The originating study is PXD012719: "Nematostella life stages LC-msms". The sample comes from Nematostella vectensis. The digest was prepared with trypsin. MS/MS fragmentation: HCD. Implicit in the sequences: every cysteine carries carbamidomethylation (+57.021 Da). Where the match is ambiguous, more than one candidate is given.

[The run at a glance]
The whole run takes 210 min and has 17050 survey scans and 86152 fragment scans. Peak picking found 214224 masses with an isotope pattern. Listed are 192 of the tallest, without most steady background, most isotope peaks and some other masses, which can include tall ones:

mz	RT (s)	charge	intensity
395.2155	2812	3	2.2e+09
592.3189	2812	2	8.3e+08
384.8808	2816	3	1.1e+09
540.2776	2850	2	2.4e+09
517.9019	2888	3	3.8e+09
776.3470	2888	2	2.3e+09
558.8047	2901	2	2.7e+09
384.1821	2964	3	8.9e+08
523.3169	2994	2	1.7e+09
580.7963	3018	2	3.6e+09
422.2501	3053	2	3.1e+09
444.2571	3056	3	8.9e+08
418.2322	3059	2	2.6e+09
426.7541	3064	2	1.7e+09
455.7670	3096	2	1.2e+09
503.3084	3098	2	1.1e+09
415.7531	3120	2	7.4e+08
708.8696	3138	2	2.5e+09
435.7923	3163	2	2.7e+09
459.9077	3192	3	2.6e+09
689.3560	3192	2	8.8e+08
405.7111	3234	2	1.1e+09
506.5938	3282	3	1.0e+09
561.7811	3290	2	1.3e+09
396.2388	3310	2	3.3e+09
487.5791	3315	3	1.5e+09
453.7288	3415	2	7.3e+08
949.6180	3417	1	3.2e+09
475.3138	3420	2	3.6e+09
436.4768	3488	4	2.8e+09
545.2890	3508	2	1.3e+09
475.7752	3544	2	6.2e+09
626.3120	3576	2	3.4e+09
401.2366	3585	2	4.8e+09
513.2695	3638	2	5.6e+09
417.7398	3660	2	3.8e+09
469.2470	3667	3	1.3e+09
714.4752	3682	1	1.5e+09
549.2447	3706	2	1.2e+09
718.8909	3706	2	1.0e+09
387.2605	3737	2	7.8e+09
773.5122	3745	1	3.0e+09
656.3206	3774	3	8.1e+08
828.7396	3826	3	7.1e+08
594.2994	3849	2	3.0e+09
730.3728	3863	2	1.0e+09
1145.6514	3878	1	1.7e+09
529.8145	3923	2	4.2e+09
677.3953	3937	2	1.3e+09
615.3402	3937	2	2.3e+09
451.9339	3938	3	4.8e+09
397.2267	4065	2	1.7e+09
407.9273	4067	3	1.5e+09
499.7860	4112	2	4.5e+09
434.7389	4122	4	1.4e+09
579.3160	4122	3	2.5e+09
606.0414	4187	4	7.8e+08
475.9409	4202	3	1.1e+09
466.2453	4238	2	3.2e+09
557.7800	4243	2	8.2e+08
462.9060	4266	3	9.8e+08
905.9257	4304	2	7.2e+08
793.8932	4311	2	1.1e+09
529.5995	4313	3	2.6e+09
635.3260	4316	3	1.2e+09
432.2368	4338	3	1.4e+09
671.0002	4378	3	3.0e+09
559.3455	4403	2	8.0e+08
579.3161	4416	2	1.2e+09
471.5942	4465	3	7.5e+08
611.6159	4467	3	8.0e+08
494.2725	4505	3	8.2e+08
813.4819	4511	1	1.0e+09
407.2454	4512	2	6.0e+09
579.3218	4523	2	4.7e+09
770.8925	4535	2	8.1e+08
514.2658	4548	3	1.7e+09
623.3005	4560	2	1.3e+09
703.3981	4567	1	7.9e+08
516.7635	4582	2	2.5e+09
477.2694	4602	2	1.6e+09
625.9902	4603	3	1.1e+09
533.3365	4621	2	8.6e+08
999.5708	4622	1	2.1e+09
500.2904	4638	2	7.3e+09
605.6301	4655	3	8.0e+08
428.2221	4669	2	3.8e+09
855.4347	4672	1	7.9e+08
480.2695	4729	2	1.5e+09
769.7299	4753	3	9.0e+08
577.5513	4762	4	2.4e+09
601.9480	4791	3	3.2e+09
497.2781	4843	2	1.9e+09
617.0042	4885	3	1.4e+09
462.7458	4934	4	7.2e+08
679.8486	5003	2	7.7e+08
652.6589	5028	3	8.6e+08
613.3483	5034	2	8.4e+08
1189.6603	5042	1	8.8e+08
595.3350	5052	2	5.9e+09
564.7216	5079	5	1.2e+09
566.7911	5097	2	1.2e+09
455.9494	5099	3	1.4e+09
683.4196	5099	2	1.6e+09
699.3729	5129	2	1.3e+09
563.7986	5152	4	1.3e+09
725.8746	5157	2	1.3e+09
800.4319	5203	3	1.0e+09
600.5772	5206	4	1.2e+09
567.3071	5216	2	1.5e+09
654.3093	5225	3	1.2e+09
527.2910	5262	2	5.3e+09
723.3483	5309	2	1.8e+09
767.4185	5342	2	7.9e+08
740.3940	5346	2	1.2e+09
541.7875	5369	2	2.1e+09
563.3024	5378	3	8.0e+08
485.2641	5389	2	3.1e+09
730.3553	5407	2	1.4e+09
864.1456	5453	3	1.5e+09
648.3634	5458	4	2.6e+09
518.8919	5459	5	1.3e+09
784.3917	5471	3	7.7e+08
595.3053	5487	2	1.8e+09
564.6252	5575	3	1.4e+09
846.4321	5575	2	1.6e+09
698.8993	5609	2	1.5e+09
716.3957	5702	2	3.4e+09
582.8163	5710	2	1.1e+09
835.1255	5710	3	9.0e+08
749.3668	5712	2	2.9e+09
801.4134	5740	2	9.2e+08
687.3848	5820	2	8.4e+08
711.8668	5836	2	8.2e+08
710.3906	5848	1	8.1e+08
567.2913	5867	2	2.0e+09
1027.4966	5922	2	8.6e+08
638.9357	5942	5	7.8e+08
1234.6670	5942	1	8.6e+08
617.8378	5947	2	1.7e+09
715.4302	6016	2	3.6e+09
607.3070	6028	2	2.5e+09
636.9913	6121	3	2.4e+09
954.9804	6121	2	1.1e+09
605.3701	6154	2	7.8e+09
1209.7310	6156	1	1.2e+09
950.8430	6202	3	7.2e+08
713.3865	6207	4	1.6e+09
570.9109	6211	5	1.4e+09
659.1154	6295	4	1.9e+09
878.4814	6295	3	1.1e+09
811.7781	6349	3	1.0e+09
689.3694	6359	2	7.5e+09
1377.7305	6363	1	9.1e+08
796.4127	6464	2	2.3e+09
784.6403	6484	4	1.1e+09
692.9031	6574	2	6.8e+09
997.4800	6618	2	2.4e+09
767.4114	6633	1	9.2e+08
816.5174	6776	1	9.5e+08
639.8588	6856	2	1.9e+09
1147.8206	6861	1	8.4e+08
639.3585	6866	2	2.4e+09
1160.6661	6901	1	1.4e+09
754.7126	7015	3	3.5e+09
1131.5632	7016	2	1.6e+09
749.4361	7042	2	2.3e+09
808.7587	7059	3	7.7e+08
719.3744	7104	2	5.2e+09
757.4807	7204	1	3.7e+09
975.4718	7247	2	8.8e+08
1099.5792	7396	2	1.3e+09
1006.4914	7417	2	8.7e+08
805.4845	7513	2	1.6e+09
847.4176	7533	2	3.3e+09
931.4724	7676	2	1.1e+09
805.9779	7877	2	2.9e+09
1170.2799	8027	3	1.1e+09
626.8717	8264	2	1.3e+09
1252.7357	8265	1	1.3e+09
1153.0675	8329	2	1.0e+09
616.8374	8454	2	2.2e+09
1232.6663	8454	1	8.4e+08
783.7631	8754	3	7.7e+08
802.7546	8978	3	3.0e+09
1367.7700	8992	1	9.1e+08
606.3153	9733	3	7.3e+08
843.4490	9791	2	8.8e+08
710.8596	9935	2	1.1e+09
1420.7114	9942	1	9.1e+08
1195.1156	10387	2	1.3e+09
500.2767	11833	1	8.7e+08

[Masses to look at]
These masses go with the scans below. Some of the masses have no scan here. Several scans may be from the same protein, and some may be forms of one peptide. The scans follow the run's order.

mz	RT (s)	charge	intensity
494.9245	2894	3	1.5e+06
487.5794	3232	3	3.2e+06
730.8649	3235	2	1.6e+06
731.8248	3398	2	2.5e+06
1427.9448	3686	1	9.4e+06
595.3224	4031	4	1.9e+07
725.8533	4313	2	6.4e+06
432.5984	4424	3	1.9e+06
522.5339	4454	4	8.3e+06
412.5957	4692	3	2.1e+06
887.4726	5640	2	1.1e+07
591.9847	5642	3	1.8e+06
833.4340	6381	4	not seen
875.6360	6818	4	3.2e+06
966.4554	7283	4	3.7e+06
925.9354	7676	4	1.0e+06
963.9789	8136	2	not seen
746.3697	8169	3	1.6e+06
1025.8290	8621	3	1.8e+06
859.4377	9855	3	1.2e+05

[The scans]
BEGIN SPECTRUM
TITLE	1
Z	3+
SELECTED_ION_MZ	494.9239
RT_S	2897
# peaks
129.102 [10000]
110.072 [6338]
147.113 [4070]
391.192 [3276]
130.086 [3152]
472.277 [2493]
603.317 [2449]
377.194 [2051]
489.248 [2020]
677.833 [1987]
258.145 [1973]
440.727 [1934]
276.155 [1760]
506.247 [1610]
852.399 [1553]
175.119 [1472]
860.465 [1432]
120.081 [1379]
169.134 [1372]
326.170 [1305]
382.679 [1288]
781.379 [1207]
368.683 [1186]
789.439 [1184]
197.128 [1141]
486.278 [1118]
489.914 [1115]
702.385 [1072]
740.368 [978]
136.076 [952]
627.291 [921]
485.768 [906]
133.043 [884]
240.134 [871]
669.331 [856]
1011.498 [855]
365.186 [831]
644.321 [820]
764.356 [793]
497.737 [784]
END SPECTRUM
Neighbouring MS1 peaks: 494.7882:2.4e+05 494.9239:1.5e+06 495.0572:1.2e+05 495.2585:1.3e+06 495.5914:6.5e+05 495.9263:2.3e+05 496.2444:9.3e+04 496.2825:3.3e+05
Matches:
  KGLCANHVMPVEK, very strong
Annotated peaks:
m/z 147.113: y1
m/z 276.155: y2
m/z 472.277: y4
m/z 603.317: y5
m/z 702.385: y6
m/z 677.833: y12 2+
m/z 644.321: b6
m/z 781.379: b7
m/z 391.192: b7 2+
m/z 440.727: b8 2+
m/z 506.247: b9 2+
m/z 129.102: y1-H2O
m/z 130.086: y1-NH3
m/z 258.145: y2-H2O
m/z 627.291: b6-NH3
m/z 764.356: b7-NH3
m/z 382.679: b7-NH3 2+
m/z 497.737: b9-NH3 2+
m/z 489.248: precursor-NH3 3+
m/z 169.134: internal PV-CO
m/z 197.128: internal PV
m/z 326.170: internal PVE
m/z 110.072: imm(H)
m/z 133.043: imm(C(cam))

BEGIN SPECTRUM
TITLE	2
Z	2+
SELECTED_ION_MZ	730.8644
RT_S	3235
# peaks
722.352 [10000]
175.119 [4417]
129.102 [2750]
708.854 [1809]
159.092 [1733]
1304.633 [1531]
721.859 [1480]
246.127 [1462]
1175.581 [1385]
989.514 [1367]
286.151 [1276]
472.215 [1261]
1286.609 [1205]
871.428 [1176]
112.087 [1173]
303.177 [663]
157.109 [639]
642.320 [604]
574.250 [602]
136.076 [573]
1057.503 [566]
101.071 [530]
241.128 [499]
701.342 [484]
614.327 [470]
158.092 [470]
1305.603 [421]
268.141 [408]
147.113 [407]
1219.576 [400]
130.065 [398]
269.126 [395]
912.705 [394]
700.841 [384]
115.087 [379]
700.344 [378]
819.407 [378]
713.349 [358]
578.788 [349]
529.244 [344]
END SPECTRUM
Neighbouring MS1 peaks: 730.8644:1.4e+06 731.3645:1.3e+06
Matches:
  REGEGITQWTQR, very strong
Annotated peaks:
m/z 175.119: y1
m/z 303.177: y2
m/z 819.407: y6
m/z 989.514: y8
m/z 1175.581: y10
m/z 1304.633: y11
m/z 286.151: b2
m/z 472.215: b4
m/z 529.244: b5
m/z 642.320: b6
m/z 871.428: b8
m/z 1057.503: b9
m/z 1286.609: b11
m/z 157.109: y1-H2O
m/z 158.092: y1-NH3
m/z 700.344: y5-H2O
m/z 701.342: y5-NH3
m/z 268.141: b2-H2O
m/z 269.126: b2-NH3
m/z 614.327: a6
m/z 721.859: precursor-H2O 2+
m/z 722.352: precursor-NH3 2+
m/z 101.071: imm(Q)
m/z 112.087: imm(R-NH3)
m/z 159.092: imm(W)

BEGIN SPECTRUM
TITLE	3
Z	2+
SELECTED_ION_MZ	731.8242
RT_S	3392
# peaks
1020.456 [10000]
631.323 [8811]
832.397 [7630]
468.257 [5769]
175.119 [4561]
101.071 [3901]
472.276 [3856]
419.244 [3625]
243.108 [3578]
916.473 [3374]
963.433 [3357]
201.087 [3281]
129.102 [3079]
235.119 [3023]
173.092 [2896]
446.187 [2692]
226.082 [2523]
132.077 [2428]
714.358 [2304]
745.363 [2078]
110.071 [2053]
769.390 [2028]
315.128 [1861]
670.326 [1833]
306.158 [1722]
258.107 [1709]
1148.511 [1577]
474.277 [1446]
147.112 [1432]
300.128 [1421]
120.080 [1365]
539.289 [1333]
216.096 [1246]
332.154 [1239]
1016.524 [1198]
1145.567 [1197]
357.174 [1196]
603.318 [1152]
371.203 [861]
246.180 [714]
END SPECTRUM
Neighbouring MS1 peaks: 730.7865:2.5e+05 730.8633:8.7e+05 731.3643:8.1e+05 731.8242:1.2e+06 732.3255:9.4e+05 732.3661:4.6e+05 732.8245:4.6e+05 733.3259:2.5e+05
Matches:
  AENQGMSNPDIMR, very strong
Annotated peaks:
m/z 175.119: y1
m/z 306.158: y2
m/z 419.244: y3
m/z 631.323: y5
m/z 745.363: y6
m/z 832.397: y7
m/z 963.433: y8
m/z 1020.456: y9
m/z 1148.511: y10
m/z 201.087: b2
m/z 315.128: b3
m/z 173.092: a2
m/z 243.108: internal NQ
m/z 300.128: internal NQG
m/z 101.071: imm(Q)

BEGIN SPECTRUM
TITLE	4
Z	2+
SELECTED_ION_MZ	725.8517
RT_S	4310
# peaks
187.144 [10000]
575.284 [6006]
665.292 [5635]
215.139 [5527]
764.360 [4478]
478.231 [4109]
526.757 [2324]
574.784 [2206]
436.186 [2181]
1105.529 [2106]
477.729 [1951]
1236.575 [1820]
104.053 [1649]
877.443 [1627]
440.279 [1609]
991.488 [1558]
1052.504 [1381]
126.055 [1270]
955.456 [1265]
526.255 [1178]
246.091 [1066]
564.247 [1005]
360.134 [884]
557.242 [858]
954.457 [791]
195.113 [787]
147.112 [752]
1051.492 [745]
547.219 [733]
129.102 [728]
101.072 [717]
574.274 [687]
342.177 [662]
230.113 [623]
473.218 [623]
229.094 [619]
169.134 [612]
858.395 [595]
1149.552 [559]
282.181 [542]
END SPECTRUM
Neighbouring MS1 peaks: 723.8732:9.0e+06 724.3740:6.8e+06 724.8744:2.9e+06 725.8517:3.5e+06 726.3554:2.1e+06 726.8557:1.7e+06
Matches:
  TLMNNLVTQCEK, very strong
Annotated peaks:
m/z 147.112: y1
m/z 436.186: y3
m/z 564.247: y4
m/z 665.292: y5
m/z 764.360: y6
m/z 877.443: y7
m/z 991.488: y8
m/z 1105.529: y9
m/z 1236.575: y10
m/z 215.139: b2
m/z 129.102: y1-H2O
m/z 547.219: y4-NH3
m/z 557.242: b5-NH3
m/z 187.144: a2
m/z 229.094: internal NN
m/z 230.113: internal TQ
m/z 246.091: internal MN
m/z 342.177: internal NNL
m/z 360.134: internal MNN
m/z 473.218: internal LMNN
m/z 101.072: imm(Q)
m/z 104.053: imm(M)

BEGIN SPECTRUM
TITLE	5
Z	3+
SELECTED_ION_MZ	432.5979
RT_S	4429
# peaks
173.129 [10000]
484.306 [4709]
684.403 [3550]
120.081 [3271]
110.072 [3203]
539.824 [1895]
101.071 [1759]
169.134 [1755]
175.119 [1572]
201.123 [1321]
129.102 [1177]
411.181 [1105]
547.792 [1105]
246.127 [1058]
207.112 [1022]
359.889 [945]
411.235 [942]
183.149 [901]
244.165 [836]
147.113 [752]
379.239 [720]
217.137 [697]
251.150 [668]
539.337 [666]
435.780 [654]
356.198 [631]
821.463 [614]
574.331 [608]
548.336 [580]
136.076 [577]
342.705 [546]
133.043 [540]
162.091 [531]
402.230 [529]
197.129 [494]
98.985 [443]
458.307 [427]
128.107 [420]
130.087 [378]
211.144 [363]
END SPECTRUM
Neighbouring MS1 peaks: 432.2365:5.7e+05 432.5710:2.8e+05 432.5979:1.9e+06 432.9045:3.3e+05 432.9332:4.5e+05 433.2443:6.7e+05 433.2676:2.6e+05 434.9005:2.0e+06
Matches:
  SLQPIALELRR, very strong
Annotated peaks:
m/z 175.119: y1
m/z 379.239: y6 2+
m/z 435.780: y7 2+
m/z 484.306: y8 2+
m/z 548.336: y9 2+
m/z 201.123: b2
m/z 539.824: y9-NH3 2+
m/z 173.129: a2
m/z 183.149: internal PI-CO
m/z 211.144: internal PI
m/z 101.071: imm(Q)

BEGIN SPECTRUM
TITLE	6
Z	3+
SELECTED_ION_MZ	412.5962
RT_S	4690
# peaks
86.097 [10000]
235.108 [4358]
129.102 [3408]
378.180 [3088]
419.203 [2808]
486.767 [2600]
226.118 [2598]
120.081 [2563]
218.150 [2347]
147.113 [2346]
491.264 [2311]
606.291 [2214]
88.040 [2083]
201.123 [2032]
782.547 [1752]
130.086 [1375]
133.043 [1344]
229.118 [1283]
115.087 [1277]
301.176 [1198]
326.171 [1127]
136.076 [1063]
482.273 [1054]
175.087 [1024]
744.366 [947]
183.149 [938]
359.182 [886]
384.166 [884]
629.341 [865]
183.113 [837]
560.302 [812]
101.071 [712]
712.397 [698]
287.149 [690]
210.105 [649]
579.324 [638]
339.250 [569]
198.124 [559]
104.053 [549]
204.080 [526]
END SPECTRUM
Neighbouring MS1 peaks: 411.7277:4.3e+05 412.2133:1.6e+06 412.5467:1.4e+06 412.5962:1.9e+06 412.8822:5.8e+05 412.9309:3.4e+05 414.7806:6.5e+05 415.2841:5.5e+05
Matches:
  IDPQPLALLKK, strong
Annotated peaks:
m/z 147.113: y1
m/z 782.547: y7
m/z 229.118: b2
m/z 326.171: b3
m/z 129.102: y1-H2O
m/z 130.086: y1-NH3
m/z 201.123: a2
m/z 86.097: imm(L/I)
m/z 88.040: imm(D)
m/z 101.071: imm(Q)

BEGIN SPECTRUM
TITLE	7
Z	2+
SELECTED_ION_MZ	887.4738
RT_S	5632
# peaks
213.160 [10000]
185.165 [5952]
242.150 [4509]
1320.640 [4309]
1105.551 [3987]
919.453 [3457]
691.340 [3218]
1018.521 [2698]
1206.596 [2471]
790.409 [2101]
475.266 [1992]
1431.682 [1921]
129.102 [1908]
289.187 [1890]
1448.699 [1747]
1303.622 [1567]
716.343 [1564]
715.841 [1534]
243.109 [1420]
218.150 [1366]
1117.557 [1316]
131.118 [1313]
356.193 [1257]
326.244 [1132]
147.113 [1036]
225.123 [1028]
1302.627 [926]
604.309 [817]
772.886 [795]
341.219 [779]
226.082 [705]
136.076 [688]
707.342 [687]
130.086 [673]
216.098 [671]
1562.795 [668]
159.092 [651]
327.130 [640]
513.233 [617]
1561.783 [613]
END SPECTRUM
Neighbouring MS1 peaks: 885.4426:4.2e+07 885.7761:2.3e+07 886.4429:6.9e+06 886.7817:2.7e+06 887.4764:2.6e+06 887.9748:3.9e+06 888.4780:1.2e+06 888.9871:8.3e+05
Matches:
  LVIQNTSVEVSEWAAK, very strong
Annotated peaks:
m/z 147.113: y1
m/z 218.150: y2
m/z 289.187: y3
m/z 475.266: y4
m/z 604.309: y5
m/z 691.340: y6
m/z 790.409: y7
m/z 919.453: y8
m/z 1018.521: y9
m/z 1105.551: y10
m/z 1206.596: y11
m/z 1320.640: y12
m/z 1448.699: y13
m/z 1561.783: y14
m/z 213.160: b2
m/z 326.244: b3
m/z 129.102: y1-H2O
m/z 130.086: y1-NH3
m/z 1302.627: y12-H2O
m/z 1303.622: y12-NH3
m/z 1431.682: y13-NH3
m/z 716.343: y13-NH3 2+
m/z 772.886: y14-NH3 2+
m/z 185.165: a2
m/z 216.098: internal NT
m/z 242.150: internal IQ
m/z 243.109: internal QN
m/z 341.219: internal VIQ
m/z 356.193: internal IQN
m/z 159.092: imm(W)
m/z 1562.795: y14 isotope

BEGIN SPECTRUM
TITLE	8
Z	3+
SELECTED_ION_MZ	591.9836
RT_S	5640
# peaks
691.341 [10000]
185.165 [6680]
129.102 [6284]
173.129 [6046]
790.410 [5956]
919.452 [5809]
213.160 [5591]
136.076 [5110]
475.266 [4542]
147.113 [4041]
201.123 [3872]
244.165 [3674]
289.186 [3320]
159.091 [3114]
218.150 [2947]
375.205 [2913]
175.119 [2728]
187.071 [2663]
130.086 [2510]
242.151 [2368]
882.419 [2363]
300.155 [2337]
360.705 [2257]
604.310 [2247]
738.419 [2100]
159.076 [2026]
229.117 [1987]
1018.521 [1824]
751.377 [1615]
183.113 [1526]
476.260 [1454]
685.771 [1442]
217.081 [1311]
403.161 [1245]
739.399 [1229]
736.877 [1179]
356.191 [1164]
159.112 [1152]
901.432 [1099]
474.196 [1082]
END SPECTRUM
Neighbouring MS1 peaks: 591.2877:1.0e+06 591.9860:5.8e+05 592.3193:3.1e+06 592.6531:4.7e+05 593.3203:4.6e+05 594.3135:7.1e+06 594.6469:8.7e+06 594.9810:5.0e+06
The same neutral mass as scan 7, at another charge and at about the same time. Shared peaks include scan 7's y2, y3, y4, y5, y6, y7, y8 and y9.
Matches:
  LVIQNTSVEVSEWAAK, very strong
Annotated peaks:
m/z 147.113: y1
m/z 218.150: y2
m/z 289.186: y3
m/z 475.266: y4
m/z 604.310: y5
m/z 691.341: y6
m/z 790.410: y7
m/z 919.452: y8
m/z 1018.521: y9
m/z 213.160: b2
m/z 129.102: y1-H2O
m/z 130.086: y1-NH3
m/z 201.123: y2-NH3
m/z 738.419: b7-H2O
m/z 739.399: b7-NH3
m/z 185.165: a2
m/z 217.081: internal SE
m/z 229.117: internal VE
m/z 242.151: internal IQ
m/z 356.191: internal IQN
m/z 403.161: internal SEW
m/z 474.196: internal SEWA
m/z 159.091: imm(W)

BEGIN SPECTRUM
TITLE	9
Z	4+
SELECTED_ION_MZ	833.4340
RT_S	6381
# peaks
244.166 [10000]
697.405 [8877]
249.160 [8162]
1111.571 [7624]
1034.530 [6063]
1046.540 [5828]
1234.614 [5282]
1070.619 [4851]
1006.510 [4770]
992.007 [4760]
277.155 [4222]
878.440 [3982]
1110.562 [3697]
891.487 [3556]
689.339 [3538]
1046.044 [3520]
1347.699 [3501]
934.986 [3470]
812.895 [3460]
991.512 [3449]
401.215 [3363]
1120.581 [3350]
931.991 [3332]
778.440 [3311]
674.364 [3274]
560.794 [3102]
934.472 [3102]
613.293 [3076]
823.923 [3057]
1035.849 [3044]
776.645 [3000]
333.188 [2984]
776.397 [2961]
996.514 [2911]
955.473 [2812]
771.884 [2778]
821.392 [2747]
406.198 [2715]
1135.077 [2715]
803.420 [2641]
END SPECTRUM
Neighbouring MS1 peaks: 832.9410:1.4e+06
Matches:
  VKPHRPWFGIEQ(deam)EYTLLDIDGHPLGWPK at M+1, weak
  VKPHRPWFGIEQEYTLLDIDGHPLGWPK at M+2, weak
The extra dalton could be deamidation or an isotope peak.
Annotated peaks for the first candidate:
m/z 244.166: y2
m/z 697.405: y6
m/z 891.487: y8
m/z 1006.510: y9
m/z 1234.614: y11
m/z 1347.699: y12
m/z 674.364: b11 2+
m/z 803.420: b13 2+
m/z 992.007: b16 2+
m/z 878.440: b22 3+

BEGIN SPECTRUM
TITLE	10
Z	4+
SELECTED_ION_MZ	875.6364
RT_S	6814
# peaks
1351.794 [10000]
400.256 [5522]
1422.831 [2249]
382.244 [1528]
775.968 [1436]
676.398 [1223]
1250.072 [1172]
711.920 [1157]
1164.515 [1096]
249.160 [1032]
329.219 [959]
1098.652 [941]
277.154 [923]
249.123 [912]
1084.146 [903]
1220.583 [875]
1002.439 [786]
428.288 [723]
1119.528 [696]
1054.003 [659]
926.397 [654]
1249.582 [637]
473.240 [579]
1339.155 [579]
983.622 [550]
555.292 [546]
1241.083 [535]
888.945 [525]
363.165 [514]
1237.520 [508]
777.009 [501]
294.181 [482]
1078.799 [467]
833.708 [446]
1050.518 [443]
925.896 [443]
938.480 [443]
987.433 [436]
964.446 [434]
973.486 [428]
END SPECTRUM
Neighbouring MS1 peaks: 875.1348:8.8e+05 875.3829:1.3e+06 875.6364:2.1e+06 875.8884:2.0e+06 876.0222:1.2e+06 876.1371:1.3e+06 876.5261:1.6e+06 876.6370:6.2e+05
Matches:
  TFNMDEYVGLPKDHPESYHSYMWDNFFK at M+2, strong
Annotated peaks:
m/z 294.181: y2
m/z 555.292: y4
m/z 987.433: y7
m/z 1237.520: y9
m/z 925.896: y14 2+
m/z 1164.515: y18 2+
m/z 1249.582: y20 2+
m/z 249.123: b2
m/z 363.165: b3
m/z 277.154: y2-NH3
m/z 926.397: y14 2+ isotope

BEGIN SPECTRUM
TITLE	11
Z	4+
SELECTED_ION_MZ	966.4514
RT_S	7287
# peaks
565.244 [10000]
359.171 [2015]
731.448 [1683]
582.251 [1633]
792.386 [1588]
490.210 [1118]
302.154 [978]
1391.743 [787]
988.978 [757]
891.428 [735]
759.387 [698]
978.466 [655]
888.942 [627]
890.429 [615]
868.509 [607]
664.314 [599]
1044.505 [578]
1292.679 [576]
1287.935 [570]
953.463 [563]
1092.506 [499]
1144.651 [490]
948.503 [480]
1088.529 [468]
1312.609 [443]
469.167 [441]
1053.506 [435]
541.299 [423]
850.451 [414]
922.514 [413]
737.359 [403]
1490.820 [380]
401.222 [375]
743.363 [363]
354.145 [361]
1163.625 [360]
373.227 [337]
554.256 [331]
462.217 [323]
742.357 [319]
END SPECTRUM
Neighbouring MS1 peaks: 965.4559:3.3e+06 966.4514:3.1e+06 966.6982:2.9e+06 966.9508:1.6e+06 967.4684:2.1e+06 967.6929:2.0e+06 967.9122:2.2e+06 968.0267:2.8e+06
Matches:
  SHEDLPIWNFDGSSTAQAEGCNSDVYLHPINIFK at M+1, strong
Annotated peaks:
m/z 731.448: y6
m/z 868.509: y7
m/z 1144.651: y9
m/z 888.942: y15 2+
m/z 953.463: y16 2+
m/z 988.978: y17 2+
m/z 1088.529: y19 2+
m/z 354.145: b3
m/z 469.167: b4
m/z 582.251: b5
m/z 792.386: b7
m/z 978.466: b8
m/z 1092.506: b9
m/z 1044.505: y18-NH3 2+
m/z 554.256: a5
m/z 1287.935: precursor 3+

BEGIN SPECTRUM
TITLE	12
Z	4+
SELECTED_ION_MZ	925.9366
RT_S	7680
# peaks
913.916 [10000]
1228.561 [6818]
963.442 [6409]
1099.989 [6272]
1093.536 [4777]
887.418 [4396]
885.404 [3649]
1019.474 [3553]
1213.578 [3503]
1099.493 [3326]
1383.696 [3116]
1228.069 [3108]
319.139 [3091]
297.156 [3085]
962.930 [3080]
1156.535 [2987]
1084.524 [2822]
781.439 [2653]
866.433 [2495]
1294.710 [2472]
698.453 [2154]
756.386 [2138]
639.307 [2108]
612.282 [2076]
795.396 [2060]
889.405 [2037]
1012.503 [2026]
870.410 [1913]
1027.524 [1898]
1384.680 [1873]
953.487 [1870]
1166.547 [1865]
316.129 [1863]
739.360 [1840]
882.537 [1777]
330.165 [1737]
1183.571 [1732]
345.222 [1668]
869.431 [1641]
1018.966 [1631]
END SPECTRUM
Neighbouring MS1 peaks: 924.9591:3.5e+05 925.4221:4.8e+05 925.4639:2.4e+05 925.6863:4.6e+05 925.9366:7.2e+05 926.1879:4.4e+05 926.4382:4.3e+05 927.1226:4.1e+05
Matches:
  IAGTNAEVMPAQWEFQVGPCEGIEMGDHLWVAR at M+2, strong
Annotated peaks:
m/z 345.222: y3
m/z 781.439: y6
m/z 953.487: y8
m/z 1084.524: y9
m/z 1213.578: y10
m/z 1383.696: y12
m/z 885.404: y15 2+
m/z 913.916: y16 2+
m/z 963.442: y17 2+
m/z 756.386: b8
m/z 887.418: b9
m/z 1183.571: b12
m/z 1018.966: y18-NH3 2+
m/z 1156.535: y20-H2O 2+
m/z 639.307: b7-H2O
m/z 739.360: b8-NH3
m/z 869.431: b9-H2O
m/z 870.410: b9-NH3
m/z 1166.547: b12-NH3
m/z 297.156: internal PAQ
m/z 316.129: internal WE
m/z 1019.474: y18-NH3 2+ isotope

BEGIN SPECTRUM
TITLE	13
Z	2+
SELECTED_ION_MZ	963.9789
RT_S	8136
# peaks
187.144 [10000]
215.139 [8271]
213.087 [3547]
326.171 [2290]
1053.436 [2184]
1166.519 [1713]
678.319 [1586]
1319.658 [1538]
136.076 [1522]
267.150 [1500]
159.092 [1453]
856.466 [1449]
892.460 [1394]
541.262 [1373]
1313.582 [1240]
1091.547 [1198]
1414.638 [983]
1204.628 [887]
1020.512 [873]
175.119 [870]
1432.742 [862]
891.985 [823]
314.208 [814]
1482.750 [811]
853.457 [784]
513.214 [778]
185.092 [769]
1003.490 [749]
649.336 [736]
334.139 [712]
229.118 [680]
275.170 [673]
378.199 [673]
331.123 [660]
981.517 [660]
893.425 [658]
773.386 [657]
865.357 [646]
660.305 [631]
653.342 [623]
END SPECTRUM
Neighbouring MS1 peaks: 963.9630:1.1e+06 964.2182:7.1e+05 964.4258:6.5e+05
Matches:
  AGSDIDASNLQSLFMSLR at M+2, strong
Annotated peaks:
m/z 175.119: y1
m/z 653.342: y5
m/z 853.457: y7
m/z 981.517: y8
m/z 331.123: b4

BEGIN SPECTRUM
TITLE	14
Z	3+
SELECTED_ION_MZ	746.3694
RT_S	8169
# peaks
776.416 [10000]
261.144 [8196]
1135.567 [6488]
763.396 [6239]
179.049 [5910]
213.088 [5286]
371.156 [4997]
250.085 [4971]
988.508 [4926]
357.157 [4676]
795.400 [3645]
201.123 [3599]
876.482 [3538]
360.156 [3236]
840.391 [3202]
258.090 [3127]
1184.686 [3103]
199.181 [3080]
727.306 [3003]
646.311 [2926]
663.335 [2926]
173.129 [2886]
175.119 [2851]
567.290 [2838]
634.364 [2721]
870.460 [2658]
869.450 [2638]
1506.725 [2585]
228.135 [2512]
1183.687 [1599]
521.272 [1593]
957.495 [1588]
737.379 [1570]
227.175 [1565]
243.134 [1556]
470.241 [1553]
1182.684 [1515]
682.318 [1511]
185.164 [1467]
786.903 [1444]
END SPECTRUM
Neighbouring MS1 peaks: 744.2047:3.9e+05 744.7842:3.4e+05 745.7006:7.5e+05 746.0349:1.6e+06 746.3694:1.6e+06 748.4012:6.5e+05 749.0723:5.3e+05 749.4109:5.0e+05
Matches:
  KYELELPDFPGTDPCVLLE at M+2, strong
Annotated peaks:
m/z 261.144: y2
m/z 663.335: b5
m/z 776.416: b6
m/z 988.508: b8
m/z 1135.567: b9
m/z 243.134: y2-H2O
m/z 646.311: b5-NH3
m/z 357.157: internal PCV
m/z 360.156: internal PDF
m/z 371.156: internal PGTD
m/z 470.241: internal PCVL

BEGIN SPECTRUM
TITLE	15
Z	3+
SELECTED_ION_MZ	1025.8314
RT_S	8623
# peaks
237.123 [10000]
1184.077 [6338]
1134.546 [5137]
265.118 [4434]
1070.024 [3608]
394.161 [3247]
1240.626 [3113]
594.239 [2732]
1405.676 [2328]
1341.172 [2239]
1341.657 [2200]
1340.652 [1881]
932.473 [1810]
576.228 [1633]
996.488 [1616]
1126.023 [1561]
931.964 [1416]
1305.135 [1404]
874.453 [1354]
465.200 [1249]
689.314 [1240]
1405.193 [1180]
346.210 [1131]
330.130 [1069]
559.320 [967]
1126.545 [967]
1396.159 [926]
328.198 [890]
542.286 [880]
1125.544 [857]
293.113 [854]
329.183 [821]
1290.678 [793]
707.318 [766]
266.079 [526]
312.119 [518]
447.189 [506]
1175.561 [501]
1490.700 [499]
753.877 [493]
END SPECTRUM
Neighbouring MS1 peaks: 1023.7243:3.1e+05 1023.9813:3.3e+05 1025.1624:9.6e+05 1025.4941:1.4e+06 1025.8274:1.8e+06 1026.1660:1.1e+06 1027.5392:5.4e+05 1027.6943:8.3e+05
Matches:
  TYEAEIVEFEDQLSEGEREFLNVQAK at M+2, very strong
Annotated peaks:
m/z 346.210: y3
m/z 559.320: y5
m/z 1290.678: y11
m/z 753.877: y13 2+
m/z 874.453: y15 2+
m/z 931.964: y16 2+
m/z 996.488: y17 2+
m/z 1070.024: y18 2+
m/z 1134.546: y19 2+
m/z 1184.077: y20 2+
m/z 1240.626: y21 2+
m/z 1305.135: y22 2+
m/z 1340.652: y23 2+
m/z 1405.193: y24 2+
m/z 265.118: b2
m/z 394.161: b3
m/z 465.200: b4
m/z 594.239: b5
m/z 707.318: b6
m/z 329.183: y3-NH3
m/z 542.286: y5-NH3
m/z 328.198: y6-NH3 2+
m/z 1125.544: y19-H2O 2+
m/z 1126.023: y19-NH3 2+
m/z 1175.561: y20-NH3 2+
m/z 1396.159: y24-H2O 2+
m/z 447.189: b4-H2O
m/z 576.228: b5-H2O
m/z 689.314: b6-H2O
m/z 237.123: a2
m/z 293.113: internal YE
m/z 312.119: internal EAE-H2O
m/z 330.130: internal EAE
m/z 932.473: y16 2+ isotope

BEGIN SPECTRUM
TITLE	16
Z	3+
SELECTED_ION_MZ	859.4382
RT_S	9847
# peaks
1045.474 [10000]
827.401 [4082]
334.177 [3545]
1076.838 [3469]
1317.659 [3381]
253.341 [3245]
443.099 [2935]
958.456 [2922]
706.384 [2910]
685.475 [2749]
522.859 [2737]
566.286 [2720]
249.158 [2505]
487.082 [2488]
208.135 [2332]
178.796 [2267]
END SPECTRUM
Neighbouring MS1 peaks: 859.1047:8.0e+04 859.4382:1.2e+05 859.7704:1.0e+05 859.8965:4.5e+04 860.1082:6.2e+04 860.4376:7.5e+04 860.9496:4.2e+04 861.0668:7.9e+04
Matches:
  IYGVDGGLLNISDVISMFNGYQAK at M+2, strong
Annotated peaks:
m/z 566.286: y5
m/z 827.401: y7
m/z 958.456: y8
m/z 1045.474: y9
m/z 334.177: b3
m/z 1317.659: b13
m/z 249.158: a2

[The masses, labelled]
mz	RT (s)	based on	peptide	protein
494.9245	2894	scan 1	KGLCANHVMPVEK	ADF-H domain-containing protein (A7T8Z0)
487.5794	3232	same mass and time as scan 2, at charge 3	REGEGITQWTQR	HMG box domain-containing protein (A7RP25)
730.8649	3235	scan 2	REGEGITQWTQR	HMG box domain-containing protein (A7RP25)
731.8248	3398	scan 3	AENQGMSNPDIMR	HMG box domain-containing protein (A7RP25)
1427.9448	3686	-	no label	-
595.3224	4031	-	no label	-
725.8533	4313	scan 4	TLMNNLVTQCEK	v1g228490
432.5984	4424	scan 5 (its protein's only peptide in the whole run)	SLQPIALELRR	Uncharacterized protein (A7T5R5) (rests on one peptide)
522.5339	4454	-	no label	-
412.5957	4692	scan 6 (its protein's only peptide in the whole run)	IDPQPLALLKK	Serine/threonine-protein kinase CHK1 (A7T001) (rests on one peptide)
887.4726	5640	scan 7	LVIQNTSVEVSEWAAK	Glucosamine-6-phosphate isomerase (A7RND1)
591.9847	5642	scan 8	LVIQNTSVEVSEWAAK	Glucosamine-6-phosphate isomerase (A7RND1)
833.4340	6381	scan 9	VKPHRPWFGIEQ(deam)EYTLLDIDGHPLGWPK at M+1 (uncertain)	Glutamine synthetase (A7S6S5)
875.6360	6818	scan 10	TFNMDEYVGLPKDHPESYHSYMWDNFFK at M+2	Glucosamine-6-phosphate isomerase (A7RND1)
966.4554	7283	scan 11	SHEDLPIWNFDGSSTAQAEGCNSDVYLHPINIFK at M+1	Glutamine synthetase (A7S6S5)
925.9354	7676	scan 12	IAGTNAEVMPAQWEFQVGPCEGIEMGDHLWVAR at M+2	Glutamine synthetase (A7S6S5)
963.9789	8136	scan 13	AGSDIDASNLQSLFMSLR at M+2	Caspase-8 (A7S4V9)
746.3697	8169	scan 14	KYELELPDFPGTDPCVLLE at M+2	v1g228490
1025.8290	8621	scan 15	TYEAEIVEFEDQLSEGEREFLNVQAK at M+2	HMG box domain-containing protein (A7RP25)
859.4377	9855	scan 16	IYGVDGGLLNISDVISMFNGYQAK at M+2	Caspase-8 (A7S4V9)

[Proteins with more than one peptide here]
- Scans 2, 3 and 15: 3 peptides of HMG box domain-containing protein (NEMVEDRAFT_v1g88472, A7RP25). These scans cover residues 32-44, 71-96 and 134-145 of its 186 residues.
- Scans 4 and 14: 2 peptides of NAD(P)H-hydrate epimerase (v1g228490, A7RPT4). These scans cover residues 90-101 and 210-228 of its 228 residues.
- Scans 7, 8 and 10: 2 peptides of Glucosamine-6-phosphate isomerase (NEMVEDRAFT_v1g180131, A7RND1). These scans cover residues 3-18 and 68-95 of its 290 residues.
- Scans 9, 11 and 12: 3 peptides of Glutamine synthetase (NEMVEDRAFT_v1g243257, A7S6S5). These scans cover residues 54-87, 127-154 and 193-225 of its 368 residues.
- Scans 13 and 16: 2 peptides of Caspase-8 (NEMVEDRAFT_v1g234921, A7S4V9). These scans cover residues 147-164 and 209-232 of its 358 residues.